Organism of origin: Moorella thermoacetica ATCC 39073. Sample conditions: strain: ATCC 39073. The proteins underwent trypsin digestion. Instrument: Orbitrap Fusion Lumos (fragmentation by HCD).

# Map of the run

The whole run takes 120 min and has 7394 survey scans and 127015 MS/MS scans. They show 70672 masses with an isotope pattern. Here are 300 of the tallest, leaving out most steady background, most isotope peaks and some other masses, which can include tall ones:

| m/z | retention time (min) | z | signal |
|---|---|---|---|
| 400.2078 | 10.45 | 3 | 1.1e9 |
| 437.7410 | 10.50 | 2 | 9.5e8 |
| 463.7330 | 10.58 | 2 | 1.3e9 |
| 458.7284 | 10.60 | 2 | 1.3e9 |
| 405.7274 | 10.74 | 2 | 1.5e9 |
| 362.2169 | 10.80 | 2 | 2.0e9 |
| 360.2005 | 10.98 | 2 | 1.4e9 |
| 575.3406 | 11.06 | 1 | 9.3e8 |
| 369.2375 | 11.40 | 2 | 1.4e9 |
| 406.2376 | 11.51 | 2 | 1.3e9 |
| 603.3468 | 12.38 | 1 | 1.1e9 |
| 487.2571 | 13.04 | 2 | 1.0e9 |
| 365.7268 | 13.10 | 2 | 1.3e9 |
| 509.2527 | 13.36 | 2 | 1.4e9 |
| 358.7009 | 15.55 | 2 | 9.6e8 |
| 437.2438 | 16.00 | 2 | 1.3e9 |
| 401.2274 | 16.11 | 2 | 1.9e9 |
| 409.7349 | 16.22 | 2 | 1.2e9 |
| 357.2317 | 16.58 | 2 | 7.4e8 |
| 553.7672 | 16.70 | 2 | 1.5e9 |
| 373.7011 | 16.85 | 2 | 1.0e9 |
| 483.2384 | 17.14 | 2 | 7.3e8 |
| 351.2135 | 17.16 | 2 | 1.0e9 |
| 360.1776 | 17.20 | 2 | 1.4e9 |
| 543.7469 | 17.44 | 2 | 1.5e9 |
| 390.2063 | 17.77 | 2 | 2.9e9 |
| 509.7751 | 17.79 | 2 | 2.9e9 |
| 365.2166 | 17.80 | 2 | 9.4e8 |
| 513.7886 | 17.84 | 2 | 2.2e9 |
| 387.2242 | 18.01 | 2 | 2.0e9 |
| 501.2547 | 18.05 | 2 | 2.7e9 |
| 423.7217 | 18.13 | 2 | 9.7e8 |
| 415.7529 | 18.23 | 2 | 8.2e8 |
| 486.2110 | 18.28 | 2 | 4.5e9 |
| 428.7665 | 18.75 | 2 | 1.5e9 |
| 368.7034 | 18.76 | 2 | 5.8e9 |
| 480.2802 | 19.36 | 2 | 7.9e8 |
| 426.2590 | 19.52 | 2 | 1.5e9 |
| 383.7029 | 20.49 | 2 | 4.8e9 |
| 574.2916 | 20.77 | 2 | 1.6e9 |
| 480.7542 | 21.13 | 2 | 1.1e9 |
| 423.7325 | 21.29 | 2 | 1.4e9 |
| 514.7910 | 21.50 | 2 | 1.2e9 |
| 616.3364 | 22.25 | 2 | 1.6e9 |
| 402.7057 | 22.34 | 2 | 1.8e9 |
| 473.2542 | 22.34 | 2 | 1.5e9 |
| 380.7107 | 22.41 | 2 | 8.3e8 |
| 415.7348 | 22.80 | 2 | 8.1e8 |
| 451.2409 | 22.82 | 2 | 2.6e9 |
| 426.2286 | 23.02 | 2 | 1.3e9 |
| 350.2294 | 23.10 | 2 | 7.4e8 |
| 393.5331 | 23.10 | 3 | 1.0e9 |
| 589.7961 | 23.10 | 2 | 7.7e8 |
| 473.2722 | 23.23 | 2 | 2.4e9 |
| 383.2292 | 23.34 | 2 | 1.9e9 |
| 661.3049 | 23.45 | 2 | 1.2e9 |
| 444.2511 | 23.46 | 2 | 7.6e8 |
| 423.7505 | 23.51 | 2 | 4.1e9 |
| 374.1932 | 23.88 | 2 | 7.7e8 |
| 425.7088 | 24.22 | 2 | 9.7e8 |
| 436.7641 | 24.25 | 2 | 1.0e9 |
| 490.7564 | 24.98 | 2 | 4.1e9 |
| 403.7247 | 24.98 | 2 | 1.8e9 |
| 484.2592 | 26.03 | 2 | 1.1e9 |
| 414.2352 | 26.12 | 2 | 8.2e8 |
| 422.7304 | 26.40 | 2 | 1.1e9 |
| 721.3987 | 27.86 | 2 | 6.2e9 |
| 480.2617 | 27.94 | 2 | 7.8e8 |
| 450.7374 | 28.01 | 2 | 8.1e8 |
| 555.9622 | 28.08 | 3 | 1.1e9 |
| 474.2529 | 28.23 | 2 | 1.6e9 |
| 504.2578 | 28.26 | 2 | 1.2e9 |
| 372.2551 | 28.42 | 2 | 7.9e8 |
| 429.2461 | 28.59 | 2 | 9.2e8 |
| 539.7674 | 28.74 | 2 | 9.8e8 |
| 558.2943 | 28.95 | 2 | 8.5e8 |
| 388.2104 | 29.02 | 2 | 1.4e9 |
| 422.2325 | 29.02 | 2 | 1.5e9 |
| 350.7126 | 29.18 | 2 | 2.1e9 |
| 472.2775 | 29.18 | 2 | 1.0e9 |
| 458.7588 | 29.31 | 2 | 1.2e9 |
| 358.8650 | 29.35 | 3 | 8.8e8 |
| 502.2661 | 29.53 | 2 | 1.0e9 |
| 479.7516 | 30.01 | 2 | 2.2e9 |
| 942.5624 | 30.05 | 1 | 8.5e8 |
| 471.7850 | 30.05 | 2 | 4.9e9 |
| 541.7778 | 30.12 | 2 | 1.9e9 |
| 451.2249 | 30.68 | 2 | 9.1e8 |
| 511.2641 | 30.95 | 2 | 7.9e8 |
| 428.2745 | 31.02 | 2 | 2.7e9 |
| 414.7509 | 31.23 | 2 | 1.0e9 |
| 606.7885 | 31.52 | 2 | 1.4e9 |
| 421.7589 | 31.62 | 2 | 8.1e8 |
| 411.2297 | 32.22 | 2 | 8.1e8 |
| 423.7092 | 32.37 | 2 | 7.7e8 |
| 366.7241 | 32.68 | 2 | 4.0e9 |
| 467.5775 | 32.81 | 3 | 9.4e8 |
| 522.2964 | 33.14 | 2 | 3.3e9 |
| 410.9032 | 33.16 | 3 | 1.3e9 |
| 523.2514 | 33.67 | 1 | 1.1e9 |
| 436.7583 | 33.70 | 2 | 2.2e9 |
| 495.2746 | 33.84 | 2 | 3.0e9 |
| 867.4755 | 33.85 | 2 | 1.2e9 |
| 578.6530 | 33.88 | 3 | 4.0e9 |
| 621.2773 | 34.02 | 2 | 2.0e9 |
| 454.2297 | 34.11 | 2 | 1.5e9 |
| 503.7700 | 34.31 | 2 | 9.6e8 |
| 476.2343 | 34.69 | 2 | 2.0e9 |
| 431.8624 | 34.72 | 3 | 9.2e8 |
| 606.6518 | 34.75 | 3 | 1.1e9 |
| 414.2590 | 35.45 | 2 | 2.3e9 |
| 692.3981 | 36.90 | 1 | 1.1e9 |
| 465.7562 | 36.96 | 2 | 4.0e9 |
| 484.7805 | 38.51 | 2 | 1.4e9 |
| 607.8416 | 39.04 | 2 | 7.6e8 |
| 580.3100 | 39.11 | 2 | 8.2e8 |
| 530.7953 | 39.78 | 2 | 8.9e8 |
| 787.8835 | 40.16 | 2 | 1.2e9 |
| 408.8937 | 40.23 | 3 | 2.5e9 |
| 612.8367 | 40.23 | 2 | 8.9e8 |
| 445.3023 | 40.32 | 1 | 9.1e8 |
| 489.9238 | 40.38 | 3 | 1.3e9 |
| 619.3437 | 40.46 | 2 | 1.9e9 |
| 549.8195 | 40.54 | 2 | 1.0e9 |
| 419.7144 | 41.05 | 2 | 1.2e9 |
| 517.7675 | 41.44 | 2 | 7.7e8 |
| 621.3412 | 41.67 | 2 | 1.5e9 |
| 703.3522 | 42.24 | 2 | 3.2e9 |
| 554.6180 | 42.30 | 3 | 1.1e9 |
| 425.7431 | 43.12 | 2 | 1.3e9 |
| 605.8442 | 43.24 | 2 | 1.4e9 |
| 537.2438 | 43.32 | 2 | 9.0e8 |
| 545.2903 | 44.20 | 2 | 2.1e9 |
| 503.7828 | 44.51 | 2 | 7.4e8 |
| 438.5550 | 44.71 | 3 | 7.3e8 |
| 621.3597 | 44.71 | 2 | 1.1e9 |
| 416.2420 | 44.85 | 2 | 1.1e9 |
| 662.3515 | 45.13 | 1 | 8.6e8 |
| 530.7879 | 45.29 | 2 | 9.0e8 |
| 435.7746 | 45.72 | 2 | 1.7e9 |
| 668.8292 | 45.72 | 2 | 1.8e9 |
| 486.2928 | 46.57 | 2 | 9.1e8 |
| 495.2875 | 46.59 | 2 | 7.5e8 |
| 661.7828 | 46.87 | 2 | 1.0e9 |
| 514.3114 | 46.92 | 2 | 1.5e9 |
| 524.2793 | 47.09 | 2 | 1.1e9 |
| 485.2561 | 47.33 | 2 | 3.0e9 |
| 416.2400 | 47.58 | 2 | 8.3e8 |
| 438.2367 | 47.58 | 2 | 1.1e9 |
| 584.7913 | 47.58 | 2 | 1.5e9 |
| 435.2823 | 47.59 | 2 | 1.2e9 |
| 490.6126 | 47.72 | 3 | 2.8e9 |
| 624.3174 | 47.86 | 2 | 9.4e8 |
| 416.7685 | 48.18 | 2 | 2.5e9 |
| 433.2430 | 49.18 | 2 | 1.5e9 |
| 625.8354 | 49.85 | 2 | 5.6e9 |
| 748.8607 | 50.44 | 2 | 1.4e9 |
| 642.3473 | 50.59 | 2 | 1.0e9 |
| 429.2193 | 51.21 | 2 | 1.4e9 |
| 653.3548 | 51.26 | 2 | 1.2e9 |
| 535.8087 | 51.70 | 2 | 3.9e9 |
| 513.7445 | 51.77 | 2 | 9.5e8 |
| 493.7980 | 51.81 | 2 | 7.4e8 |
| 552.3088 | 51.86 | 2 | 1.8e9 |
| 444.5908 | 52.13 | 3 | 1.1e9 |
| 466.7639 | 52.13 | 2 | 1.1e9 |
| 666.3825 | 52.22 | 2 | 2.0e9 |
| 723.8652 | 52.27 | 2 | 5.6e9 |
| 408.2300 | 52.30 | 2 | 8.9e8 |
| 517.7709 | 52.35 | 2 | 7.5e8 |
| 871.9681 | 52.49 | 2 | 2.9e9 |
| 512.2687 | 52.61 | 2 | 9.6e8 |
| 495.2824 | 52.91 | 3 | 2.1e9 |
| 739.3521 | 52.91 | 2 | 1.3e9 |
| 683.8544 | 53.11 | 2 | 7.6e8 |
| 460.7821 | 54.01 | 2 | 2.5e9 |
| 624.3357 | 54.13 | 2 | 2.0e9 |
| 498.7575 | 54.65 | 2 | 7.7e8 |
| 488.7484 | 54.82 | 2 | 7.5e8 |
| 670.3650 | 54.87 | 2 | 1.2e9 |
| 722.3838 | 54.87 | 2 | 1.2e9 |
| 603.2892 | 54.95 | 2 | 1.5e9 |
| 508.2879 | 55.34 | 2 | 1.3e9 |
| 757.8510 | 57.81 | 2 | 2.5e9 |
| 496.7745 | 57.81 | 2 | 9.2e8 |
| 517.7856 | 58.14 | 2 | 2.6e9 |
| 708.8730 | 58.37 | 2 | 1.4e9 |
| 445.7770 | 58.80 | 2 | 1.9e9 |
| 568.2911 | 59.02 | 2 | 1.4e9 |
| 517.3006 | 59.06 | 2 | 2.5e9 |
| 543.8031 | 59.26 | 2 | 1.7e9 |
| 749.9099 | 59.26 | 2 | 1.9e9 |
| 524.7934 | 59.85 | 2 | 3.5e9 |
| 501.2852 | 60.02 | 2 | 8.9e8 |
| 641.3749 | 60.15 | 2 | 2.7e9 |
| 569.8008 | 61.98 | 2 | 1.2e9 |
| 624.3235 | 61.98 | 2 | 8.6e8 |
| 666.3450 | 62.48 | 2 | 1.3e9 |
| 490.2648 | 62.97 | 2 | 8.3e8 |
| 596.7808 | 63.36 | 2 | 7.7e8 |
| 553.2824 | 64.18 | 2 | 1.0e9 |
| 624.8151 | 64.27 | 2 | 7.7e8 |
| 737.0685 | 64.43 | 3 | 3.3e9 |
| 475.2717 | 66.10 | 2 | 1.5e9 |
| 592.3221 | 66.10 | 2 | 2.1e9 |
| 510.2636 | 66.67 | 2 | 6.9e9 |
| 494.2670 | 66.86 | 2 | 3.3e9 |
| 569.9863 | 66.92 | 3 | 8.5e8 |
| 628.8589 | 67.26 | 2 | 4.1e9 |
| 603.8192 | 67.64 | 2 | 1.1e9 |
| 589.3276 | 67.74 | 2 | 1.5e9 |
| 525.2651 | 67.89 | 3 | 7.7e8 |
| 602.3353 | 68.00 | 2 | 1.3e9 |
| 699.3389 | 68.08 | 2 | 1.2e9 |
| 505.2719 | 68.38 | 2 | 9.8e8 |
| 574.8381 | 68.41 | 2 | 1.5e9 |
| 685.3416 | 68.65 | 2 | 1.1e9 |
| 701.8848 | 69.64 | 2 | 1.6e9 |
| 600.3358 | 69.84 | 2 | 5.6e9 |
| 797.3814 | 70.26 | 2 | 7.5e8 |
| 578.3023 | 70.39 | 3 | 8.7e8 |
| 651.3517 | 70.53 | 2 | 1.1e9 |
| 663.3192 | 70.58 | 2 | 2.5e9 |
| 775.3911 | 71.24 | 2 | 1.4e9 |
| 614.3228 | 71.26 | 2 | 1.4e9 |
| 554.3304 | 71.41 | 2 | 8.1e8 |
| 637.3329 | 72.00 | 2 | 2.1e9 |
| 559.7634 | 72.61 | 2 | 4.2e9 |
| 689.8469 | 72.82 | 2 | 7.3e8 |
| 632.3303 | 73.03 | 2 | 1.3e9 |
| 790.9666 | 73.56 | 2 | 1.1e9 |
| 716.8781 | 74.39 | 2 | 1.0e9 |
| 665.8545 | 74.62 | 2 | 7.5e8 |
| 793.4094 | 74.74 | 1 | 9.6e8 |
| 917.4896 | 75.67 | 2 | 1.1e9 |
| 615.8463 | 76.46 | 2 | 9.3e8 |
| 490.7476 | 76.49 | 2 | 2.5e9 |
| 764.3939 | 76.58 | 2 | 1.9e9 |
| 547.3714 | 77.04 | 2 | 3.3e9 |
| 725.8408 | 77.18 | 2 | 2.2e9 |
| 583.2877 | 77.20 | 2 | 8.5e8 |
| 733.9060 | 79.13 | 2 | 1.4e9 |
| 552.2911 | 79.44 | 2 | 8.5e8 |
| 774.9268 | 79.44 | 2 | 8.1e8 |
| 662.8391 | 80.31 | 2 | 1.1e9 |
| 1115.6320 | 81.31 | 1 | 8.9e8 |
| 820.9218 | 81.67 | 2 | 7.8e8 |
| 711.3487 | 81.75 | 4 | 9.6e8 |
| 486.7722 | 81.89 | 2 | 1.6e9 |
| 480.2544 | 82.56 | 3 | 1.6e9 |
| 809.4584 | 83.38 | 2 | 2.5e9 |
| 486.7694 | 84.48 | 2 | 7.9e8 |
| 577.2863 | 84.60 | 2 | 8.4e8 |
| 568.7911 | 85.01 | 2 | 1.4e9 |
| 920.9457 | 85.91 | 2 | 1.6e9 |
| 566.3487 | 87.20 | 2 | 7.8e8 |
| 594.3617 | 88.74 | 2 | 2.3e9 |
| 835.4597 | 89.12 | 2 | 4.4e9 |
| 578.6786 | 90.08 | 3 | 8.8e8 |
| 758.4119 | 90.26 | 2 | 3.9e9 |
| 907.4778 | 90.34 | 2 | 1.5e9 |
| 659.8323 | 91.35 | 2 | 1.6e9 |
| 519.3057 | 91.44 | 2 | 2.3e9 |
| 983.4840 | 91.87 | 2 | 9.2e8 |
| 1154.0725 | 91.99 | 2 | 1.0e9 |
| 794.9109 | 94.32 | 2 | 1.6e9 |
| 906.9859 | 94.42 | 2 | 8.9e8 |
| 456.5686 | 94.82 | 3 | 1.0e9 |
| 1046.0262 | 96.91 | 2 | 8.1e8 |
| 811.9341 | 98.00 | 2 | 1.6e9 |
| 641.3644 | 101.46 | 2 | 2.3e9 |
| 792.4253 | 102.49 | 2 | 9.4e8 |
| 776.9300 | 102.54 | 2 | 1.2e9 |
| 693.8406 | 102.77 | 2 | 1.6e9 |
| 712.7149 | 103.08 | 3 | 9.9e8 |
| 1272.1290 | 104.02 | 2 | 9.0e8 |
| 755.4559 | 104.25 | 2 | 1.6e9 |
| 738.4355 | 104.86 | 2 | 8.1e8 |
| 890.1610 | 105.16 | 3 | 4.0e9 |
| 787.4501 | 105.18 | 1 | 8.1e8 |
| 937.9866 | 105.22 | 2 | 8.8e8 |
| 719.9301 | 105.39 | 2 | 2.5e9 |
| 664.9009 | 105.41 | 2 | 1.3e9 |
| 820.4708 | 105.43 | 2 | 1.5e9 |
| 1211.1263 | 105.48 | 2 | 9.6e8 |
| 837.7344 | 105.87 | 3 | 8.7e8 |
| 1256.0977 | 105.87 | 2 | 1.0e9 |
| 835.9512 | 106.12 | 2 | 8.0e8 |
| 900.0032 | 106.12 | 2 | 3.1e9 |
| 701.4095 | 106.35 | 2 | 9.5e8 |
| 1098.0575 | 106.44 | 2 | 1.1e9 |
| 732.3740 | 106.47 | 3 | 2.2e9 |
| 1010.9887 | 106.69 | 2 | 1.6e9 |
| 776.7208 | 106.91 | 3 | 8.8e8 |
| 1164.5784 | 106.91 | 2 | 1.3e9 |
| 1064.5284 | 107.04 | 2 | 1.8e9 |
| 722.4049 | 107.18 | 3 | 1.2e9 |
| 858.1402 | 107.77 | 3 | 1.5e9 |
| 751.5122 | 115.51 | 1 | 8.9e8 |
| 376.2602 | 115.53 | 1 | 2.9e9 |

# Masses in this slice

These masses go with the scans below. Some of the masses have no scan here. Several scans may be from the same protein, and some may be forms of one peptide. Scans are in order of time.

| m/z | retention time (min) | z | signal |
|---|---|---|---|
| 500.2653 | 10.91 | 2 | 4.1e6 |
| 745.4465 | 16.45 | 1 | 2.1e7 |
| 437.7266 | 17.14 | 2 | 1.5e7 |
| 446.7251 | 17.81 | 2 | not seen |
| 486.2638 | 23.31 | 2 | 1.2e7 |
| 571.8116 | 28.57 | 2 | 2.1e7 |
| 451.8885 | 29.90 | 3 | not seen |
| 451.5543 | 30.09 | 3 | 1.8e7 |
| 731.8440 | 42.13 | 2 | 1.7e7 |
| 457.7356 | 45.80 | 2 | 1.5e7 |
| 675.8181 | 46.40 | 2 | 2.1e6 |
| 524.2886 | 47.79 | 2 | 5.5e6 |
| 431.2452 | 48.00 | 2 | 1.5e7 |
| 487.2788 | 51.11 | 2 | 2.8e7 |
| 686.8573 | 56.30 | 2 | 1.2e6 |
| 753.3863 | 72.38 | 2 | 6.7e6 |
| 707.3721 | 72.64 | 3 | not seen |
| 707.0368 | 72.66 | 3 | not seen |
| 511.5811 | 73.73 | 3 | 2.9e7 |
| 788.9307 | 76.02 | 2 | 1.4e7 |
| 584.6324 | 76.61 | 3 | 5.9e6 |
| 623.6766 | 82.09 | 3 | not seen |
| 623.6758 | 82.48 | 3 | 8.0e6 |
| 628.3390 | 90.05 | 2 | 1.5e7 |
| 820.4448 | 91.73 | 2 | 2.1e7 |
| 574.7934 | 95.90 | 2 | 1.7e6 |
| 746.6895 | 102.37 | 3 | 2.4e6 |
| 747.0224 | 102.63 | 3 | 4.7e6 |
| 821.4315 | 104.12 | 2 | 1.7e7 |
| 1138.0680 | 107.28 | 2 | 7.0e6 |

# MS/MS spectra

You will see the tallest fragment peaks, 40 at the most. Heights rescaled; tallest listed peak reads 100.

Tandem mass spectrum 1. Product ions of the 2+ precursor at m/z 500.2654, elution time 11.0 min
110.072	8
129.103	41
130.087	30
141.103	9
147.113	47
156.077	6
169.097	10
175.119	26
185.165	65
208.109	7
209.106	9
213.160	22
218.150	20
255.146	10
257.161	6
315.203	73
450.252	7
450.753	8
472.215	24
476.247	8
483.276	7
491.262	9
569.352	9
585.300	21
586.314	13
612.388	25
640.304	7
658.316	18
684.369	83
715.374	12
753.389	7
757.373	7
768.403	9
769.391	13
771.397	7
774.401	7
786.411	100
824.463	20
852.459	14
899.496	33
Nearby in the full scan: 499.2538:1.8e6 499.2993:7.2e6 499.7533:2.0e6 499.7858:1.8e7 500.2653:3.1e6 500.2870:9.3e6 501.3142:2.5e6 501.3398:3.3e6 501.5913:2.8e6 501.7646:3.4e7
Assignment: QPANLSGGQK [fairly confident, 90%]
Protein: ABC transporter related protein (Moth_0707, Q2RKL4)
Ion assignments: 129.103 = y1-H2O, 130.087 = y1-NH3, 147.113 = y1, 208.109 = b2-H2O, 257.161 = y2-H2O, 476.247 = y5, 491.262 = parent-H2O^2, 757.373 = y8-NH3, 774.401 = y8
Likely interfering peptide: VLAERDPAK (2+), giving 213.160 = b2, 218.150 = y2, 315.203 = y3, 684.369 = b6, 715.374 = y6, 786.411 = y7, 852.459 = b8, 899.496 = y8

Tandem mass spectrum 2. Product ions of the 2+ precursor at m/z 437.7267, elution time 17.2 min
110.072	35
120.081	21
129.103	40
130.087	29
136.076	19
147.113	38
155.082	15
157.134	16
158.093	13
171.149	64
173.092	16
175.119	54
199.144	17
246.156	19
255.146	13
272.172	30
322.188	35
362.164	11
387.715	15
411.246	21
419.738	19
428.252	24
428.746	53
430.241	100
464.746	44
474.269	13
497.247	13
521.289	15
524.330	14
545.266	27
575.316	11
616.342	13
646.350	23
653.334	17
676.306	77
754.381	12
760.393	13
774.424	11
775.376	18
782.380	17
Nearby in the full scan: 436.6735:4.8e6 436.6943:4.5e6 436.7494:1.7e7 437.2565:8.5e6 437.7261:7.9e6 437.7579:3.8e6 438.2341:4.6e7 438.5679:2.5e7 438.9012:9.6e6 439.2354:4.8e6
Assignment: VVMDGPTR [confident, 98%]
Protein: ABC transporter related protein (Moth_0707, Q2RKL4)
Ion assignments: 158.093 = y1-NH3, 171.149 = a2, 175.119 = y1, 199.144 = b2, 430.241 = y4, 545.266 = y5, 676.306 = y6, 775.376 = y7

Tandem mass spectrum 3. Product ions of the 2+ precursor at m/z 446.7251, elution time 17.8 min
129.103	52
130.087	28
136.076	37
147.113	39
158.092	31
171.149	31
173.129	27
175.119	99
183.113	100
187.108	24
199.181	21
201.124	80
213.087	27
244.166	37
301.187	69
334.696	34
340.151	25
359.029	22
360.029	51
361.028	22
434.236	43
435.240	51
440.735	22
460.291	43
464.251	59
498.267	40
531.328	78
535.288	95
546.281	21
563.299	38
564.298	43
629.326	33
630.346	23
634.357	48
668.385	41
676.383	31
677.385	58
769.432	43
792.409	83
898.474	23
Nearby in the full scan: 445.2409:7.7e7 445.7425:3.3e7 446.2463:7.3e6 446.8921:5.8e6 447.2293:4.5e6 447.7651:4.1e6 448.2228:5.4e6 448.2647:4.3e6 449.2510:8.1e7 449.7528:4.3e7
Assignment: EEVAYGPK [confident, 99%]
Protein: ABC transporter related protein (Moth_0707, Q2RKL4)
Ion assignments: 129.103 = y1-H2O, 130.087 = y1-NH3, 136.076 = immonium Y, 147.113 = y1, 244.166 = y2, 301.187 = y3, 340.151 = b3-H2O, 464.251 = y4, 535.288 = y5, 634.357 = y6
Likely interfering peptide: EVDPETHAAITR (3+), giving 175.119 = y1, 460.291 = y4, 531.328 = y5, 668.385 = y6, 769.432 = y7, 898.474 = y8

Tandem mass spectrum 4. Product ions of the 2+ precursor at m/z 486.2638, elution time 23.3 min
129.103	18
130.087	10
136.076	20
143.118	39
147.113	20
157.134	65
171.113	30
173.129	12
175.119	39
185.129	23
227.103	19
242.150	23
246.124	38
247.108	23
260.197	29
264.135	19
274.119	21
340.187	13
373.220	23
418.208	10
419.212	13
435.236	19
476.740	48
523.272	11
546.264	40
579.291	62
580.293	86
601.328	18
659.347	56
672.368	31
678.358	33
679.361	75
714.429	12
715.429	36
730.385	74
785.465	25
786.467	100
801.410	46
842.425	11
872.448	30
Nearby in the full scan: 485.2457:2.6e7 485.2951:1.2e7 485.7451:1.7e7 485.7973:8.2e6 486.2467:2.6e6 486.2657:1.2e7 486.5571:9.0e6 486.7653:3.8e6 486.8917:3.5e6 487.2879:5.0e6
Assignment: VAEADLPTR [fairly confident, 90%]
Protein: Riboflavin biosynthesis protein RibBA (ribBA, Q2RK05)
Ion assignments: 143.118 = a2, 171.113 = b2, 175.119 = y1, 373.220 = y3, 601.328 = y5, 672.368 = y6, 801.410 = y7, 872.448 = y8
Likely interfering peptide: AGLALNQER (2+), giving 242.150 = b3, 546.264 = y4, 659.347 = y5, 730.385 = y6

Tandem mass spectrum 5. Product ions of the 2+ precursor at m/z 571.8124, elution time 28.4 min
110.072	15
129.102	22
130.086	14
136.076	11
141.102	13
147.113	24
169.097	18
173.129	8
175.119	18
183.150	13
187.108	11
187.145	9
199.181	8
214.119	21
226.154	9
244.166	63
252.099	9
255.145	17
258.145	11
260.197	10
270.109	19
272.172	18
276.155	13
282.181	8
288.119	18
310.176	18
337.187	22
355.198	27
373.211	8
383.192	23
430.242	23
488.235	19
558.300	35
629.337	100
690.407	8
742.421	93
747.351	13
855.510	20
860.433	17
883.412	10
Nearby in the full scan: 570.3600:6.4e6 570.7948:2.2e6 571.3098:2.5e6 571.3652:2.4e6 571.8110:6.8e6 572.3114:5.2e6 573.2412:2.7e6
Assignment: EGTILAQGTPR [confident, 99%]
Protein: ABC transporter related protein (Moth_0707, Q2RKL4)
Ion assignments: 175.119 = y1, 255.145 = y2-NH3, 270.109 = b3-H2O, 272.172 = y2, 288.119 = b3, 383.192 = b4-H2O, 430.242 = y4, 558.300 = y5, 629.337 = y6, 742.421 = y7, 855.510 = y8

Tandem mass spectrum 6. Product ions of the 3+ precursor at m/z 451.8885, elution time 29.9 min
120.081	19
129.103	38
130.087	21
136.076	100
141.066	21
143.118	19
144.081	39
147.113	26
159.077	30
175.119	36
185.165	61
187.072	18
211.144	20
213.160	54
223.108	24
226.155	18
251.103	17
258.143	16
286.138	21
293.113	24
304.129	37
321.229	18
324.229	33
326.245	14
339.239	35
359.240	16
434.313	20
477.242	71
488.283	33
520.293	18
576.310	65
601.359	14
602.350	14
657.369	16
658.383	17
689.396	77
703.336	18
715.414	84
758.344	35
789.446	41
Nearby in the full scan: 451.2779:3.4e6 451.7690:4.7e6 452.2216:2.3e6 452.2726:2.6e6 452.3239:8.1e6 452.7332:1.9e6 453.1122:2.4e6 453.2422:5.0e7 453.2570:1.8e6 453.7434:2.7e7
Assignment: HSYDKDFEALK via the M+1 peak [tentative, 45%]
Protein: ABC transporter related protein (Moth_0707, Q2RKL4), if the peptide is right
Ion assignments: 120.081 = immonium F, 129.103 = y1-H2O, 130.087 = y1-NH3, 136.076 = immonium Y, 147.113 = y1

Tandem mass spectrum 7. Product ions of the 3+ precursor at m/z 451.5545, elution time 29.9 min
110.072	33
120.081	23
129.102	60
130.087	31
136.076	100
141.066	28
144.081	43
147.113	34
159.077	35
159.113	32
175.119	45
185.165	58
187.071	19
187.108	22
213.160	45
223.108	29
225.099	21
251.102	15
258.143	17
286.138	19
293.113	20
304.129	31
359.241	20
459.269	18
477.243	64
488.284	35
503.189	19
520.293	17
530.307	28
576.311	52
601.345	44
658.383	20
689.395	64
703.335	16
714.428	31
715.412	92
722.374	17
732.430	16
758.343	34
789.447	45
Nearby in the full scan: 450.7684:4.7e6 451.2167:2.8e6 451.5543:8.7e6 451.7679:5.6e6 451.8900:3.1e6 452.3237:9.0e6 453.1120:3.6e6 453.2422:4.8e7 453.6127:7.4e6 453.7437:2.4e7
Assignment: HSYDKDFEALK [fairly confident, 90%]
Protein: ABC transporter related protein (Moth_0707, Q2RKL4)
Ion assignments: 110.072 = immonium H, 120.081 = immonium F, 129.102 = y1-H2O, 130.087 = y1-NH3, 136.076 = immonium Y, 147.113 = y1, 225.099 = b2, 503.189 = b4, 722.374 = y6
Likely interfering peptide: SVLAAGGGLR (2+), giving 175.119 = y1, 187.108 = b2, 459.269 = y5, 530.307 = y6, 601.345 = y7, 714.428 = y8

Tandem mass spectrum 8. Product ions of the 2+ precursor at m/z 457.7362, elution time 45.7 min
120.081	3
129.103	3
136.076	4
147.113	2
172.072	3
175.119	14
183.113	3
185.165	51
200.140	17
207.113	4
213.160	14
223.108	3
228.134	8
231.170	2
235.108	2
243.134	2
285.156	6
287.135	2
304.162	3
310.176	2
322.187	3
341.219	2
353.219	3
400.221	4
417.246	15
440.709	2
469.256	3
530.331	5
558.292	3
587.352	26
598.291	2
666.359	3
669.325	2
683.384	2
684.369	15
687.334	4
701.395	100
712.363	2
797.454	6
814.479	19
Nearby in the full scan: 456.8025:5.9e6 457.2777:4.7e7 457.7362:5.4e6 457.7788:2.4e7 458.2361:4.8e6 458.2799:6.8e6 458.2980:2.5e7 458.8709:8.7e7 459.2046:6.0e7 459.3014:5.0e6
Assignment: NLEFTYK [fairly confident, 90%]
Protein: ABC transporter related protein (Moth_0707, Q2RKL4)
Ion assignments: 120.081 = immonium F, 129.103 = y1-H2O, 136.076 = immonium Y, 147.113 = y1, 200.140 = a2, 228.134 = b2, 310.176 = y2, 558.292 = y4, 669.325 = y5-H2O, 687.334 = y5
Likely interfering peptide: VLNGILER (2+), giving 175.119 = y1, 213.160 = b2, 304.162 = y2, 417.246 = y3, 530.331 = y4, 587.352 = y5, 701.395 = y6, 814.479 = y7

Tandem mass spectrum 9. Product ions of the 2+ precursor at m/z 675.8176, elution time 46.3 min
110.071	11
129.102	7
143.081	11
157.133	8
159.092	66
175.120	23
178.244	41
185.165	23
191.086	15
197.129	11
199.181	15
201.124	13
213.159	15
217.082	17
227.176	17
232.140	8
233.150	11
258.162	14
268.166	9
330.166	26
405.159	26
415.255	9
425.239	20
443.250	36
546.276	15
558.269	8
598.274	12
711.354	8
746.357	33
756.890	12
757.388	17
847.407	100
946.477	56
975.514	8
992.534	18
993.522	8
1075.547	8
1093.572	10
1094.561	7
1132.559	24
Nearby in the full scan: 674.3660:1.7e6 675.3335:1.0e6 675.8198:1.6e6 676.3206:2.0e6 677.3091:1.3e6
Assignment: SMWVTAEYAHR [confident, 99%]
Protein: ABC transporter related protein (Moth_0707, Q2RKL4)
Ion assignments: 110.071 = immonium H, 159.092 = immonium W, 175.120 = y1, 191.086 = a2, 201.124 = VT internal, 405.159 = b3, 546.276 = y4, 558.269 = y9-NH3^2, 746.357 = y6, 847.407 = y7, 946.477 = y8, 1132.559 = y9

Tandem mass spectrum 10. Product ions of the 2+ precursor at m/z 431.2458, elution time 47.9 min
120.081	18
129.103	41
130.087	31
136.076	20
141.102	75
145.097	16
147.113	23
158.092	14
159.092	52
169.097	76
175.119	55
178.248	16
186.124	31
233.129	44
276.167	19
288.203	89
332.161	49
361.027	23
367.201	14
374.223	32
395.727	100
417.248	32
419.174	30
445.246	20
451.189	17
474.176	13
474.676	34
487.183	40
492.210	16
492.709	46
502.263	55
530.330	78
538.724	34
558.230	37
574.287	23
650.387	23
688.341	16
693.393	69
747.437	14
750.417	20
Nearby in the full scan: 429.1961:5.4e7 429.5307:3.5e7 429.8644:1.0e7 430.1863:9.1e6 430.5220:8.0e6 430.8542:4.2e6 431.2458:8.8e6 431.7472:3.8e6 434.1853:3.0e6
Assignment: MSLIEIR [fairly confident, 95%]
Protein: ABC transporter related protein (Moth_0707, Q2RKL4)
Ion assignments: 158.092 = y1-NH3, 175.119 = y1, 288.203 = y2, 332.161 = b3, 417.248 = y3, 445.246 = b4, 530.330 = y4, 574.287 = b5

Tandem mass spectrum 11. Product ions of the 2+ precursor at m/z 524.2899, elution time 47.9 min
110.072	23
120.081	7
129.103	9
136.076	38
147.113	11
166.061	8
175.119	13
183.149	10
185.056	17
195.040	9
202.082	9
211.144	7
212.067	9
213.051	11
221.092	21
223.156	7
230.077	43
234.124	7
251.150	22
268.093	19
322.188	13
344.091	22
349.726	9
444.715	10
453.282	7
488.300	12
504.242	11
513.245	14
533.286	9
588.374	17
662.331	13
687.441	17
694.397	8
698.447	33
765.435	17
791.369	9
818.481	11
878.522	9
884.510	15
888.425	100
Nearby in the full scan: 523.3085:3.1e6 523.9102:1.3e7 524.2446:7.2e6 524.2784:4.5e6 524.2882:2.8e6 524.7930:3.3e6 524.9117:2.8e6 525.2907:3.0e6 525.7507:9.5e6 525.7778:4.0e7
Assignment: YGEPIIEVK [confident, 99%]
Protein: ABC transporter related protein (Moth_0707, Q2RKL4)
Ion assignments: 129.103 = y1-H2O, 136.076 = immonium Y, 147.113 = y1, 221.092 = b2, 349.726 = y6^2, 698.447 = y6, 884.510 = y8
Likely interfering peptide: DNMALHPEEMVQR (3+), giving 175.119 = y1, 230.077 = b2, 533.286 = y4, 662.331 = y5, 791.369 = y6, 888.425 = y7

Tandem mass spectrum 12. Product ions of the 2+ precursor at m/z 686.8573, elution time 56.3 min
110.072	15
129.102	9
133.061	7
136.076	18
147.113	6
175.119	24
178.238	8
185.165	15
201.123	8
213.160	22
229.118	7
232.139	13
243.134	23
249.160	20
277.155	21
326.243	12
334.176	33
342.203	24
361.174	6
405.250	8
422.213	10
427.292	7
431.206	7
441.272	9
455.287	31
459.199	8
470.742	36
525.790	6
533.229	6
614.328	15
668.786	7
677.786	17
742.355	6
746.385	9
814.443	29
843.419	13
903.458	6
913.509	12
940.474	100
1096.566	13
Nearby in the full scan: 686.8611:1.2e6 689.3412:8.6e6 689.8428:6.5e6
Assignment: LYGVPPAEIEER [fairly confident, 90%]
Protein: ABC transporter related protein (Moth_0707, Q2RKL4)
Ion assignments: 136.076 = immonium Y, 175.119 = y1, 243.134 = EI internal, 249.160 = a2, 277.155 = b2, 334.176 = b3, 422.213 = y7^2, 470.742 = y8^2, 843.419 = y7, 940.474 = y8, 1096.566 = y10

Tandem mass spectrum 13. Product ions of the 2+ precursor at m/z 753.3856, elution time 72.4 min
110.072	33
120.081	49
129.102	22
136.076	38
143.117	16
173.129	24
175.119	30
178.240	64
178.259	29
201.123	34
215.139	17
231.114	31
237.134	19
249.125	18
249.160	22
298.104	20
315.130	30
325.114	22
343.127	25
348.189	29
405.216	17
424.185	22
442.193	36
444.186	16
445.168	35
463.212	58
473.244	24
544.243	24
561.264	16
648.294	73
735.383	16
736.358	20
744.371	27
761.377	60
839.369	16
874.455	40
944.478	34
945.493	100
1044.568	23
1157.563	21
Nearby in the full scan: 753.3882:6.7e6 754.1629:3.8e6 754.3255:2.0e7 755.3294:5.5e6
Assignment: QGEFVAILGQN[Deamidated]GSGK [confident, 98%]
Protein: ABC transporter related protein (Moth_0707, Q2RKL4)
Ion assignments: 120.081 = immonium F, 129.102 = y1-H2O, 298.104 = b3-NH3, 315.130 = b3, 348.189 = y4, 444.186 = b4-H2O, 445.168 = b4-NH3, 463.212 = y5, 544.243 = b5-NH3, 561.264 = b5, 648.294 = y7, 744.371 = parent-H2O^2, 761.377 = y8, 874.455 = y9, 945.493 = y10, 1044.568 = y11

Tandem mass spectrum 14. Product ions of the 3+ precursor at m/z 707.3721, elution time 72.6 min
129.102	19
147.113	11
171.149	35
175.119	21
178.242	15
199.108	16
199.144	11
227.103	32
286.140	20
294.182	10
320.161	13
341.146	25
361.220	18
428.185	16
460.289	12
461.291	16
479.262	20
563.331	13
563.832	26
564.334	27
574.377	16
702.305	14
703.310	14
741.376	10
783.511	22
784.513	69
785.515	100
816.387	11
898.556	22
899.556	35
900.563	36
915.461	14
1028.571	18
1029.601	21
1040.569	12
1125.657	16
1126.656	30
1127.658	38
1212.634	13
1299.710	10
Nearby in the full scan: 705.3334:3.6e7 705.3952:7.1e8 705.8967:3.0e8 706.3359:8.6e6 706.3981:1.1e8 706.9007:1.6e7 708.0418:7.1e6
Assignment: VVGYVFQNPDHQIFAGTVK via the M+1 peak [tentative, 60%] or KVVDM[Oxidation]AFAGGLAREDHIFK [doubtful, 10%]
Different peptides fit this precursor.
Protein: ABC transporter related protein (Moth_0707, Q2RKL4), if the peptide is right
Ion assignments (top candidate): 129.102 = y1-H2O, 147.113 = y1, 171.149 = a2, 199.144 = b2, 1212.634 = y11

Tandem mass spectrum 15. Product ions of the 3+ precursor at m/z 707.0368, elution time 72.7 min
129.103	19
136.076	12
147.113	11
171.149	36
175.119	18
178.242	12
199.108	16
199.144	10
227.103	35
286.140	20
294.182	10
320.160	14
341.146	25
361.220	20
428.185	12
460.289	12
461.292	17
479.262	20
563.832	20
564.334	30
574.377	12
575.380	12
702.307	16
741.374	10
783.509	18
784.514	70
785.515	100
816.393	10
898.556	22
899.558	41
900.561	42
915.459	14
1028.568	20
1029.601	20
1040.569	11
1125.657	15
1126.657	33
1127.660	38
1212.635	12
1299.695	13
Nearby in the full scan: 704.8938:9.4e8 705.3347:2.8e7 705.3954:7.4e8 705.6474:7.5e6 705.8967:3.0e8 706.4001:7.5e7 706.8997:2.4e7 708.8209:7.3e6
Assignment: VVGYVFQNPDHQIFAGTVK [tentative, 60%]
Protein: ABC transporter related protein (Moth_0707, Q2RKL4), if the peptide is right
Ion assignments: 129.103 = y1-H2O, 136.076 = immonium Y, 147.113 = y1, 171.149 = a2, 199.144 = b2, 1212.635 = y11

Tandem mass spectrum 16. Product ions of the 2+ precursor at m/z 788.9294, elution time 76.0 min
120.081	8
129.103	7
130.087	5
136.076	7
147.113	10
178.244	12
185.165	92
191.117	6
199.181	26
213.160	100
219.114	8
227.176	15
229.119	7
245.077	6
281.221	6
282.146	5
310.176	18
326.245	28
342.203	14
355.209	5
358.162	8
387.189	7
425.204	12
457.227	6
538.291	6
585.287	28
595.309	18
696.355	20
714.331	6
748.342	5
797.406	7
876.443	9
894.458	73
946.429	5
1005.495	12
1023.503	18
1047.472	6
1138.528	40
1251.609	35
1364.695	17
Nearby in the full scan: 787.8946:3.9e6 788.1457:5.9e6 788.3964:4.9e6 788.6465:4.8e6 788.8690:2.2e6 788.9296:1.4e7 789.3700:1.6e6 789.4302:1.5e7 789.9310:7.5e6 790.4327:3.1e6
Assignment: VIILDEPTTGLDYK [confident, 99%]
Protein: ABC transporter related protein (Moth_0707, Q2RKL4)
Ion assignments: 129.103 = y1-H2O, 130.087 = y1-NH3, 136.076 = immonium Y, 147.113 = y1, 185.165 = a2, 199.181 = II-CO internal, 213.160 = b2, 227.176 = II internal, 229.119 = LD internal, 245.077 = DE internal, 310.176 = y2, 326.245 = b3, 342.203 = ILD internal, 358.162 = LDE internal, 387.189 = TGLD internal, 425.204 = y3, 538.291 = y4, 585.287 = PTTGLD internal, 595.309 = y5, 696.355 = y6, 797.406 = y7, 876.443 = y8-H2O, 894.458 = y8, 1005.495 = y9-H2O, 1023.503 = y9, 1138.528 = y10, 1251.609 = y11, 1364.695 = y12

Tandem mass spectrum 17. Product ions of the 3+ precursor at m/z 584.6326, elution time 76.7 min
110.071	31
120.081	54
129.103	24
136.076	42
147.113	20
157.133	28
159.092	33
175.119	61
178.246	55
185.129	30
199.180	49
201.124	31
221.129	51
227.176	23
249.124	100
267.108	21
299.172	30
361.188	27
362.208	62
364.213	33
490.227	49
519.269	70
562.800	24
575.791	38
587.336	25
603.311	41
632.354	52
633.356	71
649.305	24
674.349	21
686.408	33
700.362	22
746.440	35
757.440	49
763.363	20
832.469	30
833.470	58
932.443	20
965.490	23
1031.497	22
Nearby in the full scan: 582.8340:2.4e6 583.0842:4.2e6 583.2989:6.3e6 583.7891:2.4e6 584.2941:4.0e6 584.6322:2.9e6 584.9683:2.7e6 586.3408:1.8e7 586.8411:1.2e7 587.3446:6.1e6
Assignment: IIVEHEVEEALEADR [confident, 99%]
Protein: ABC transporter related protein (Moth_0707, Q2RKL4)
Ion assignments: 110.071 = immonium H, 175.119 = y1, 199.180 = a2, 227.176 = b2, 361.188 = y3, 490.227 = y4, 603.311 = y5, 649.305 = y11^2, 674.349 = y6, 763.363 = y13^2, 932.443 = y8, 1031.497 = y9

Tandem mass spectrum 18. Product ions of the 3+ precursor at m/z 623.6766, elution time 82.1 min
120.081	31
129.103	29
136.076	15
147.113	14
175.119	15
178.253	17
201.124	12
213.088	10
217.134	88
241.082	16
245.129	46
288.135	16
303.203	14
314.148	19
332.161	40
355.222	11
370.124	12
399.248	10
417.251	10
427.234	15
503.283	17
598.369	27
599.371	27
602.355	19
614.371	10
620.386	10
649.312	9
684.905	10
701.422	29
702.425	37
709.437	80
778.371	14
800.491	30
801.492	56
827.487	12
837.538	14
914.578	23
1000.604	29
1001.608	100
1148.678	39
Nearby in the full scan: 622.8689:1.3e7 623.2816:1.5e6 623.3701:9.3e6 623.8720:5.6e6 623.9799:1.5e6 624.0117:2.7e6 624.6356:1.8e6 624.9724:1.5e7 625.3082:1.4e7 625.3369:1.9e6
Assignment: EEELEAAFLKPPQIVR [fairly confident, 90%]
Protein: ABC transporter related protein (Moth_0707, Q2RKL4)
Ion assignments: 120.081 = immonium F, 175.119 = y1, 241.082 = b2-H2O, 355.222 = y6^2, 370.124 = b3-H2O, 620.386 = y11^2, 684.905 = y12^2, 709.437 = y6, 837.538 = y7

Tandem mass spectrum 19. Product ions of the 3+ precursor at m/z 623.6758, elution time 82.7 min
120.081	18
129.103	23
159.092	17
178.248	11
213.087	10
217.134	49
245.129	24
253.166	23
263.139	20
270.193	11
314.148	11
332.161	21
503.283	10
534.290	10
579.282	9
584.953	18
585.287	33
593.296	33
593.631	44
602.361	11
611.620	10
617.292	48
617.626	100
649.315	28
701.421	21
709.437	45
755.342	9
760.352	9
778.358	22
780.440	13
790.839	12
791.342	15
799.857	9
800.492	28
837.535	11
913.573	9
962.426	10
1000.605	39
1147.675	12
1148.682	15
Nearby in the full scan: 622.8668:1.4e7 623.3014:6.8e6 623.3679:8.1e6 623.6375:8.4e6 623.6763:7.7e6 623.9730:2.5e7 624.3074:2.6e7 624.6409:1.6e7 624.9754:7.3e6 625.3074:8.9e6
Assignment: EEELEAAFLKPPQIVR [tentative, 60%]
Protein: ABC transporter related protein (Moth_0707, Q2RKL4), if the peptide is right
Ion assignments: 120.081 = immonium F, 709.437 = y6, 837.535 = y7

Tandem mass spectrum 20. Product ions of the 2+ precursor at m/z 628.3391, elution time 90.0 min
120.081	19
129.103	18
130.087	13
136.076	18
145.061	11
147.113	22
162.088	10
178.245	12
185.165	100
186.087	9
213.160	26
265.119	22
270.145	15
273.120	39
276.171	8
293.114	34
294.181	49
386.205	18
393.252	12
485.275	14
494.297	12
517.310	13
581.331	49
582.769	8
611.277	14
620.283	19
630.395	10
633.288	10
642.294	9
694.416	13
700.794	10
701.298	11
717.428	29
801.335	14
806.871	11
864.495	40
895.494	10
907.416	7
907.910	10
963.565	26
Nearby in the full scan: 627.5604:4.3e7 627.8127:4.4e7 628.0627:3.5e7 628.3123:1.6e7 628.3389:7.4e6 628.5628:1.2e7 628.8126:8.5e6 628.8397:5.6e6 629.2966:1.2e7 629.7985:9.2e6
Assignment: YEVFSIASALR [confident, 99%]
Protein: ABC transporter related protein (Moth_0707, Q2RKL4)
Ion assignments: 120.081 = immonium F, 136.076 = immonium Y, 265.119 = a2, 293.114 = b2, 517.310 = y5, 630.395 = y6, 717.428 = y7, 864.495 = y8, 963.565 = y9

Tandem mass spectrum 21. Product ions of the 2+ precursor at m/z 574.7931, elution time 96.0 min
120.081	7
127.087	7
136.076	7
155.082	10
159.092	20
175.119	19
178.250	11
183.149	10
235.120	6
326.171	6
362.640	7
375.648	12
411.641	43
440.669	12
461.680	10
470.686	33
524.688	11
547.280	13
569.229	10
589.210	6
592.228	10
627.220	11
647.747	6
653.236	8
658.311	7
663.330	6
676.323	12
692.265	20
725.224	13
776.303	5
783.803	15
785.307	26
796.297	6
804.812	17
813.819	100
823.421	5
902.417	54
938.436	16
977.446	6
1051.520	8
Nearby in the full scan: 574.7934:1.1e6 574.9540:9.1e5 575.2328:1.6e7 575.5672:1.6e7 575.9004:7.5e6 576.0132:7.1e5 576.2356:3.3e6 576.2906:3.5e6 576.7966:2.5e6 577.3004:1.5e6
Assignment: PLDMAELFGR [leaning, 80%]
Protein: ABC transporter related protein (Moth_0707, Q2RKL4), if the peptide is right
Ion assignments: 120.081 = immonium F, 175.119 = y1, 183.149 = a2, 326.171 = b3, 823.421 = y7, 938.436 = y8, 1051.520 = y9

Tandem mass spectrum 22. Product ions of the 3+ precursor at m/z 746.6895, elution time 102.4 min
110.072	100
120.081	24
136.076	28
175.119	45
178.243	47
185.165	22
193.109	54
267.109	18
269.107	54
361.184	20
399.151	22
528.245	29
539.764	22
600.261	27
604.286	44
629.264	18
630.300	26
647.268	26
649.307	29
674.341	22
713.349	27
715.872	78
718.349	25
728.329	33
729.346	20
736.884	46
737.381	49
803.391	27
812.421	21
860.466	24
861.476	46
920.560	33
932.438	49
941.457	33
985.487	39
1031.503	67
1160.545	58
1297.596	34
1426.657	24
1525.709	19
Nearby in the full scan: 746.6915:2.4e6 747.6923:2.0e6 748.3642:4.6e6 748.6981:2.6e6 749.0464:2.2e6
Against scan 17, this peptide measures about 486.17 Da heavier. The peaks in common include that scan's y1, y3, y6, y8, y9 and y11^2. Moved by the same mass: scan 17's b2 to 713.349 (b6 here).
Assignment: HMSMIIVEHEVEEALEADR [confident, 99%]
Protein: ABC transporter related protein (Moth_0707, Q2RKL4)
Ion assignments: 110.072 = immonium H, 175.119 = y1, 267.109 = EH internal, 269.107 = b2, 361.184 = y3, 539.764 = b9^2, 600.261 = b5, 604.286 = b10^2, 649.307 = y11^2, 674.341 = y6, 713.349 = b6, 718.349 = b12^2, 803.391 = y7, 812.421 = b7, 932.438 = y8, 941.457 = b8, 985.487 = y17^2, 1031.503 = y9, 1160.545 = y10, 1297.596 = y11, 1426.657 = y12, 1525.709 = y13

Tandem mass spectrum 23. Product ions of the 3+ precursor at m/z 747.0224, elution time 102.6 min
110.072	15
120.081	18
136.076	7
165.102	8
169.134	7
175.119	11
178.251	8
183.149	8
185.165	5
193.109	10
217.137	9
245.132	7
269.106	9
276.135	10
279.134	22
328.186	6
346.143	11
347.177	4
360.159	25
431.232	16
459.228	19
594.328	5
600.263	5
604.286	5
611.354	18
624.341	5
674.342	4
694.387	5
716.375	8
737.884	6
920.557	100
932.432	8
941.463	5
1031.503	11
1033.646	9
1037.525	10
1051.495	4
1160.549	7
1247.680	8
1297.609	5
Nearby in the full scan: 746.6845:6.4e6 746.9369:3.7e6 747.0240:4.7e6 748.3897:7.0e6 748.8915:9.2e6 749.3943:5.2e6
Assignment: HMSMIIVEHEVEEALEADR via the M+1 peak [fairly confident, 90%]
Protein: ABC transporter related protein (Moth_0707, Q2RKL4)
Ion assignments: 110.072 = immonium H, 175.119 = y1, 269.106 = b2, 600.263 = b5, 604.286 = b10^2, 674.342 = y6, 932.432 = y8, 941.463 = b8, 1031.503 = y9, 1160.549 = y10, 1297.609 = y11

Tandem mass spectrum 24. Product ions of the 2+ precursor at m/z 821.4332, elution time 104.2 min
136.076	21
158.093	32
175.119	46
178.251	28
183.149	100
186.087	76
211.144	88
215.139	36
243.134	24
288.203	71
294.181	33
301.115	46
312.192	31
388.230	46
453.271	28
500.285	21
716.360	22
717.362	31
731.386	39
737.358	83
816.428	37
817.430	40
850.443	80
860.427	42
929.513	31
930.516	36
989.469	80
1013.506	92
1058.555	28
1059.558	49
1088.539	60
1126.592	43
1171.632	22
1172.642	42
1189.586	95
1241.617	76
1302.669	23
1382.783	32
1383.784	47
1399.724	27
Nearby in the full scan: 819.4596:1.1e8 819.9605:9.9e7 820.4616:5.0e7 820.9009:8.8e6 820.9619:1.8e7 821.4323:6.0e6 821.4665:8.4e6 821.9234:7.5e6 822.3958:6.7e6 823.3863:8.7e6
Assignment: ELPLTVEEGLEAWR [fairly confident, 90%]
Protein: ABC transporter related protein (Moth_0707, Q2RKL4)
Ion assignments: 158.093 = y1-NH3, 175.119 = y1, 215.139 = a2, 243.134 = b2, 312.192 = a3, 453.271 = b4, 731.386 = y6, 860.427 = y7, 989.469 = y8, 1088.539 = y9, 1189.586 = y10, 1302.669 = y11, 1399.724 = y12
Likely interfering peptide: NADVDLYISFDNVR (2+), giving 186.087 = b2, 301.115 = b3, 388.230 = y3, 737.358 = y6, 850.443 = y7, 1013.506 = y8, 1126.592 = y9, 1241.617 = y10

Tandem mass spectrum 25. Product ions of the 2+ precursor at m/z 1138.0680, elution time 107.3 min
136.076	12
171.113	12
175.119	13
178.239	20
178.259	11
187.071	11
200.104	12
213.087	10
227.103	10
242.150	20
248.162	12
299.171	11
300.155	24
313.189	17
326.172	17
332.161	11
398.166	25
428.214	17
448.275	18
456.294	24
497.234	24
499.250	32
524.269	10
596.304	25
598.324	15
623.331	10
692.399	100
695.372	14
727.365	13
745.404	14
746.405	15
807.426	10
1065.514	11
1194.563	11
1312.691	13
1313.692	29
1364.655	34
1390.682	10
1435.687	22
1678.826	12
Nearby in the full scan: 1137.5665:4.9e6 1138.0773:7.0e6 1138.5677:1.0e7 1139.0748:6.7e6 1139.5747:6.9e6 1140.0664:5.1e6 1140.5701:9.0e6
Assignment: DALQAVELAGLEEEDPFSLTK [confident, 99%]
Protein: ABC transporter related protein (Moth_0707, Q2RKL4)
Ion assignments: 171.113 = AV internal, 187.071 = b2, 200.104 = QA internal, 213.087 = DP internal, 242.150 = LQ internal, 248.162 = y2, 299.171 = QAV internal, 300.155 = b3, 313.189 = ALQ internal, 332.161 = PFS internal, 428.214 = b4, 448.275 = y4, 499.250 = b5, 598.324 = b6, 692.399 = y6, 727.365 = b7, 807.426 = y7, 1065.514 = y9, 1194.563 = y10, 1364.655 = y12, 1435.687 = y13

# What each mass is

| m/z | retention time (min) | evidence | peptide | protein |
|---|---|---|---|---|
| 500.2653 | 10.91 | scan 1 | QPANLSGGQK | ABC transporter related protein (Q2RKL4) |
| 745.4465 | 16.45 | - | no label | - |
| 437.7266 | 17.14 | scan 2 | VVMDGPTR | ABC transporter related protein (Q2RKL4) |
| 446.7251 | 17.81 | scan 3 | EEVAYGPK | ABC transporter related protein (Q2RKL4) |
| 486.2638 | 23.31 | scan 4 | VAEADLPTR | ribBA |
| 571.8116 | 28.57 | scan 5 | EGTILAQGTPR | ABC transporter related protein (Q2RKL4) |
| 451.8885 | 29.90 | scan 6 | HSYDKDFEALK via the M+1 peak (only a guess) | ABC transporter related protein (Q2RKL4), if the peptide is right |
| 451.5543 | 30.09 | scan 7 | HSYDKDFEALK | ABC transporter related protein (Q2RKL4) |
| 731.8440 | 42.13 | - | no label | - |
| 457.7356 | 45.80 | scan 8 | NLEFTYK | ABC transporter related protein (Q2RKL4) |
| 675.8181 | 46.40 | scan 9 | SMWVTAEYAHR | ABC transporter related protein (Q2RKL4) |
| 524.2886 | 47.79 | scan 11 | YGEPIIEVK | ABC transporter related protein (Q2RKL4) |
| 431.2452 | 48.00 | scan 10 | MSLIEIR | ABC transporter related protein (Q2RKL4) |
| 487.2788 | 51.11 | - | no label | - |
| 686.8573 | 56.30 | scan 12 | LYGVPPAEIEER | ABC transporter related protein (Q2RKL4) |
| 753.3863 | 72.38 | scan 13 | QGEFVAILGQN[Deamidated]GSGK | ABC transporter related protein (Q2RKL4) |
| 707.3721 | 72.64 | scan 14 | VVGYVFQNPDHQIFAGTVK via the M+1 peak (uncertain) | ABC transporter related protein (Q2RKL4), if the peptide is right |
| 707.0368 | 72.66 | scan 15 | VVGYVFQNPDHQIFAGTVK (uncertain) | ABC transporter related protein (Q2RKL4), if the peptide is right |
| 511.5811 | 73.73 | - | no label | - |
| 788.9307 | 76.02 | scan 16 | VIILDEPTTGLDYK | ABC transporter related protein (Q2RKL4) |
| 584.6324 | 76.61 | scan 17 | IIVEHEVEEALEADR | ABC transporter related protein (Q2RKL4) |
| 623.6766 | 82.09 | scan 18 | EEELEAAFLKPPQIVR | ABC transporter related protein (Q2RKL4) |
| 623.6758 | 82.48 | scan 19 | EEELEAAFLKPPQIVR (uncertain) | ABC transporter related protein (Q2RKL4), if the peptide is right |
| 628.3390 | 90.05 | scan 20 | YEVFSIASALR | ABC transporter related protein (Q2RKL4) |
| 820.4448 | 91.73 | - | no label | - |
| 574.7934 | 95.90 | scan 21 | PLDMAELFGR (uncertain) | ABC transporter related protein (Q2RKL4), if the peptide is right |
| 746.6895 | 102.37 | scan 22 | HMSMIIVEHEVEEALEADR | ABC transporter related protein (Q2RKL4) |
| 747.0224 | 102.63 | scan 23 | HMSMIIVEHEVEEALEADR via the M+1 peak | ABC transporter related protein (Q2RKL4) |
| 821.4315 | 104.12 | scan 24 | ELPLTVEEGLEAWR | ABC transporter related protein (Q2RKL4) |
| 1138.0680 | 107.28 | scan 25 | DALQAVELAGLEEEDPFSLTK | ABC transporter related protein (Q2RKL4) |

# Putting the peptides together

- Scans 1, 2, 3, 5, 7, 8, 9, 10, 11, 12, 13, 16, 17, 18, 20, 22, 23, 24 and 25: 18 peptides of ABC transporter related protein (Moth_0707, Q2RKL4). These scans cover residues 1-14, 140-149, 180-190, 194-212, 218-228, 258-271, 297-305, 309-319, 327-341, 396-415, 418-438, 456-469, 494-504, 513-520 and 526-541 of its 568 residues. Scans 6, 14, 15, 19 and 21 may belong here too.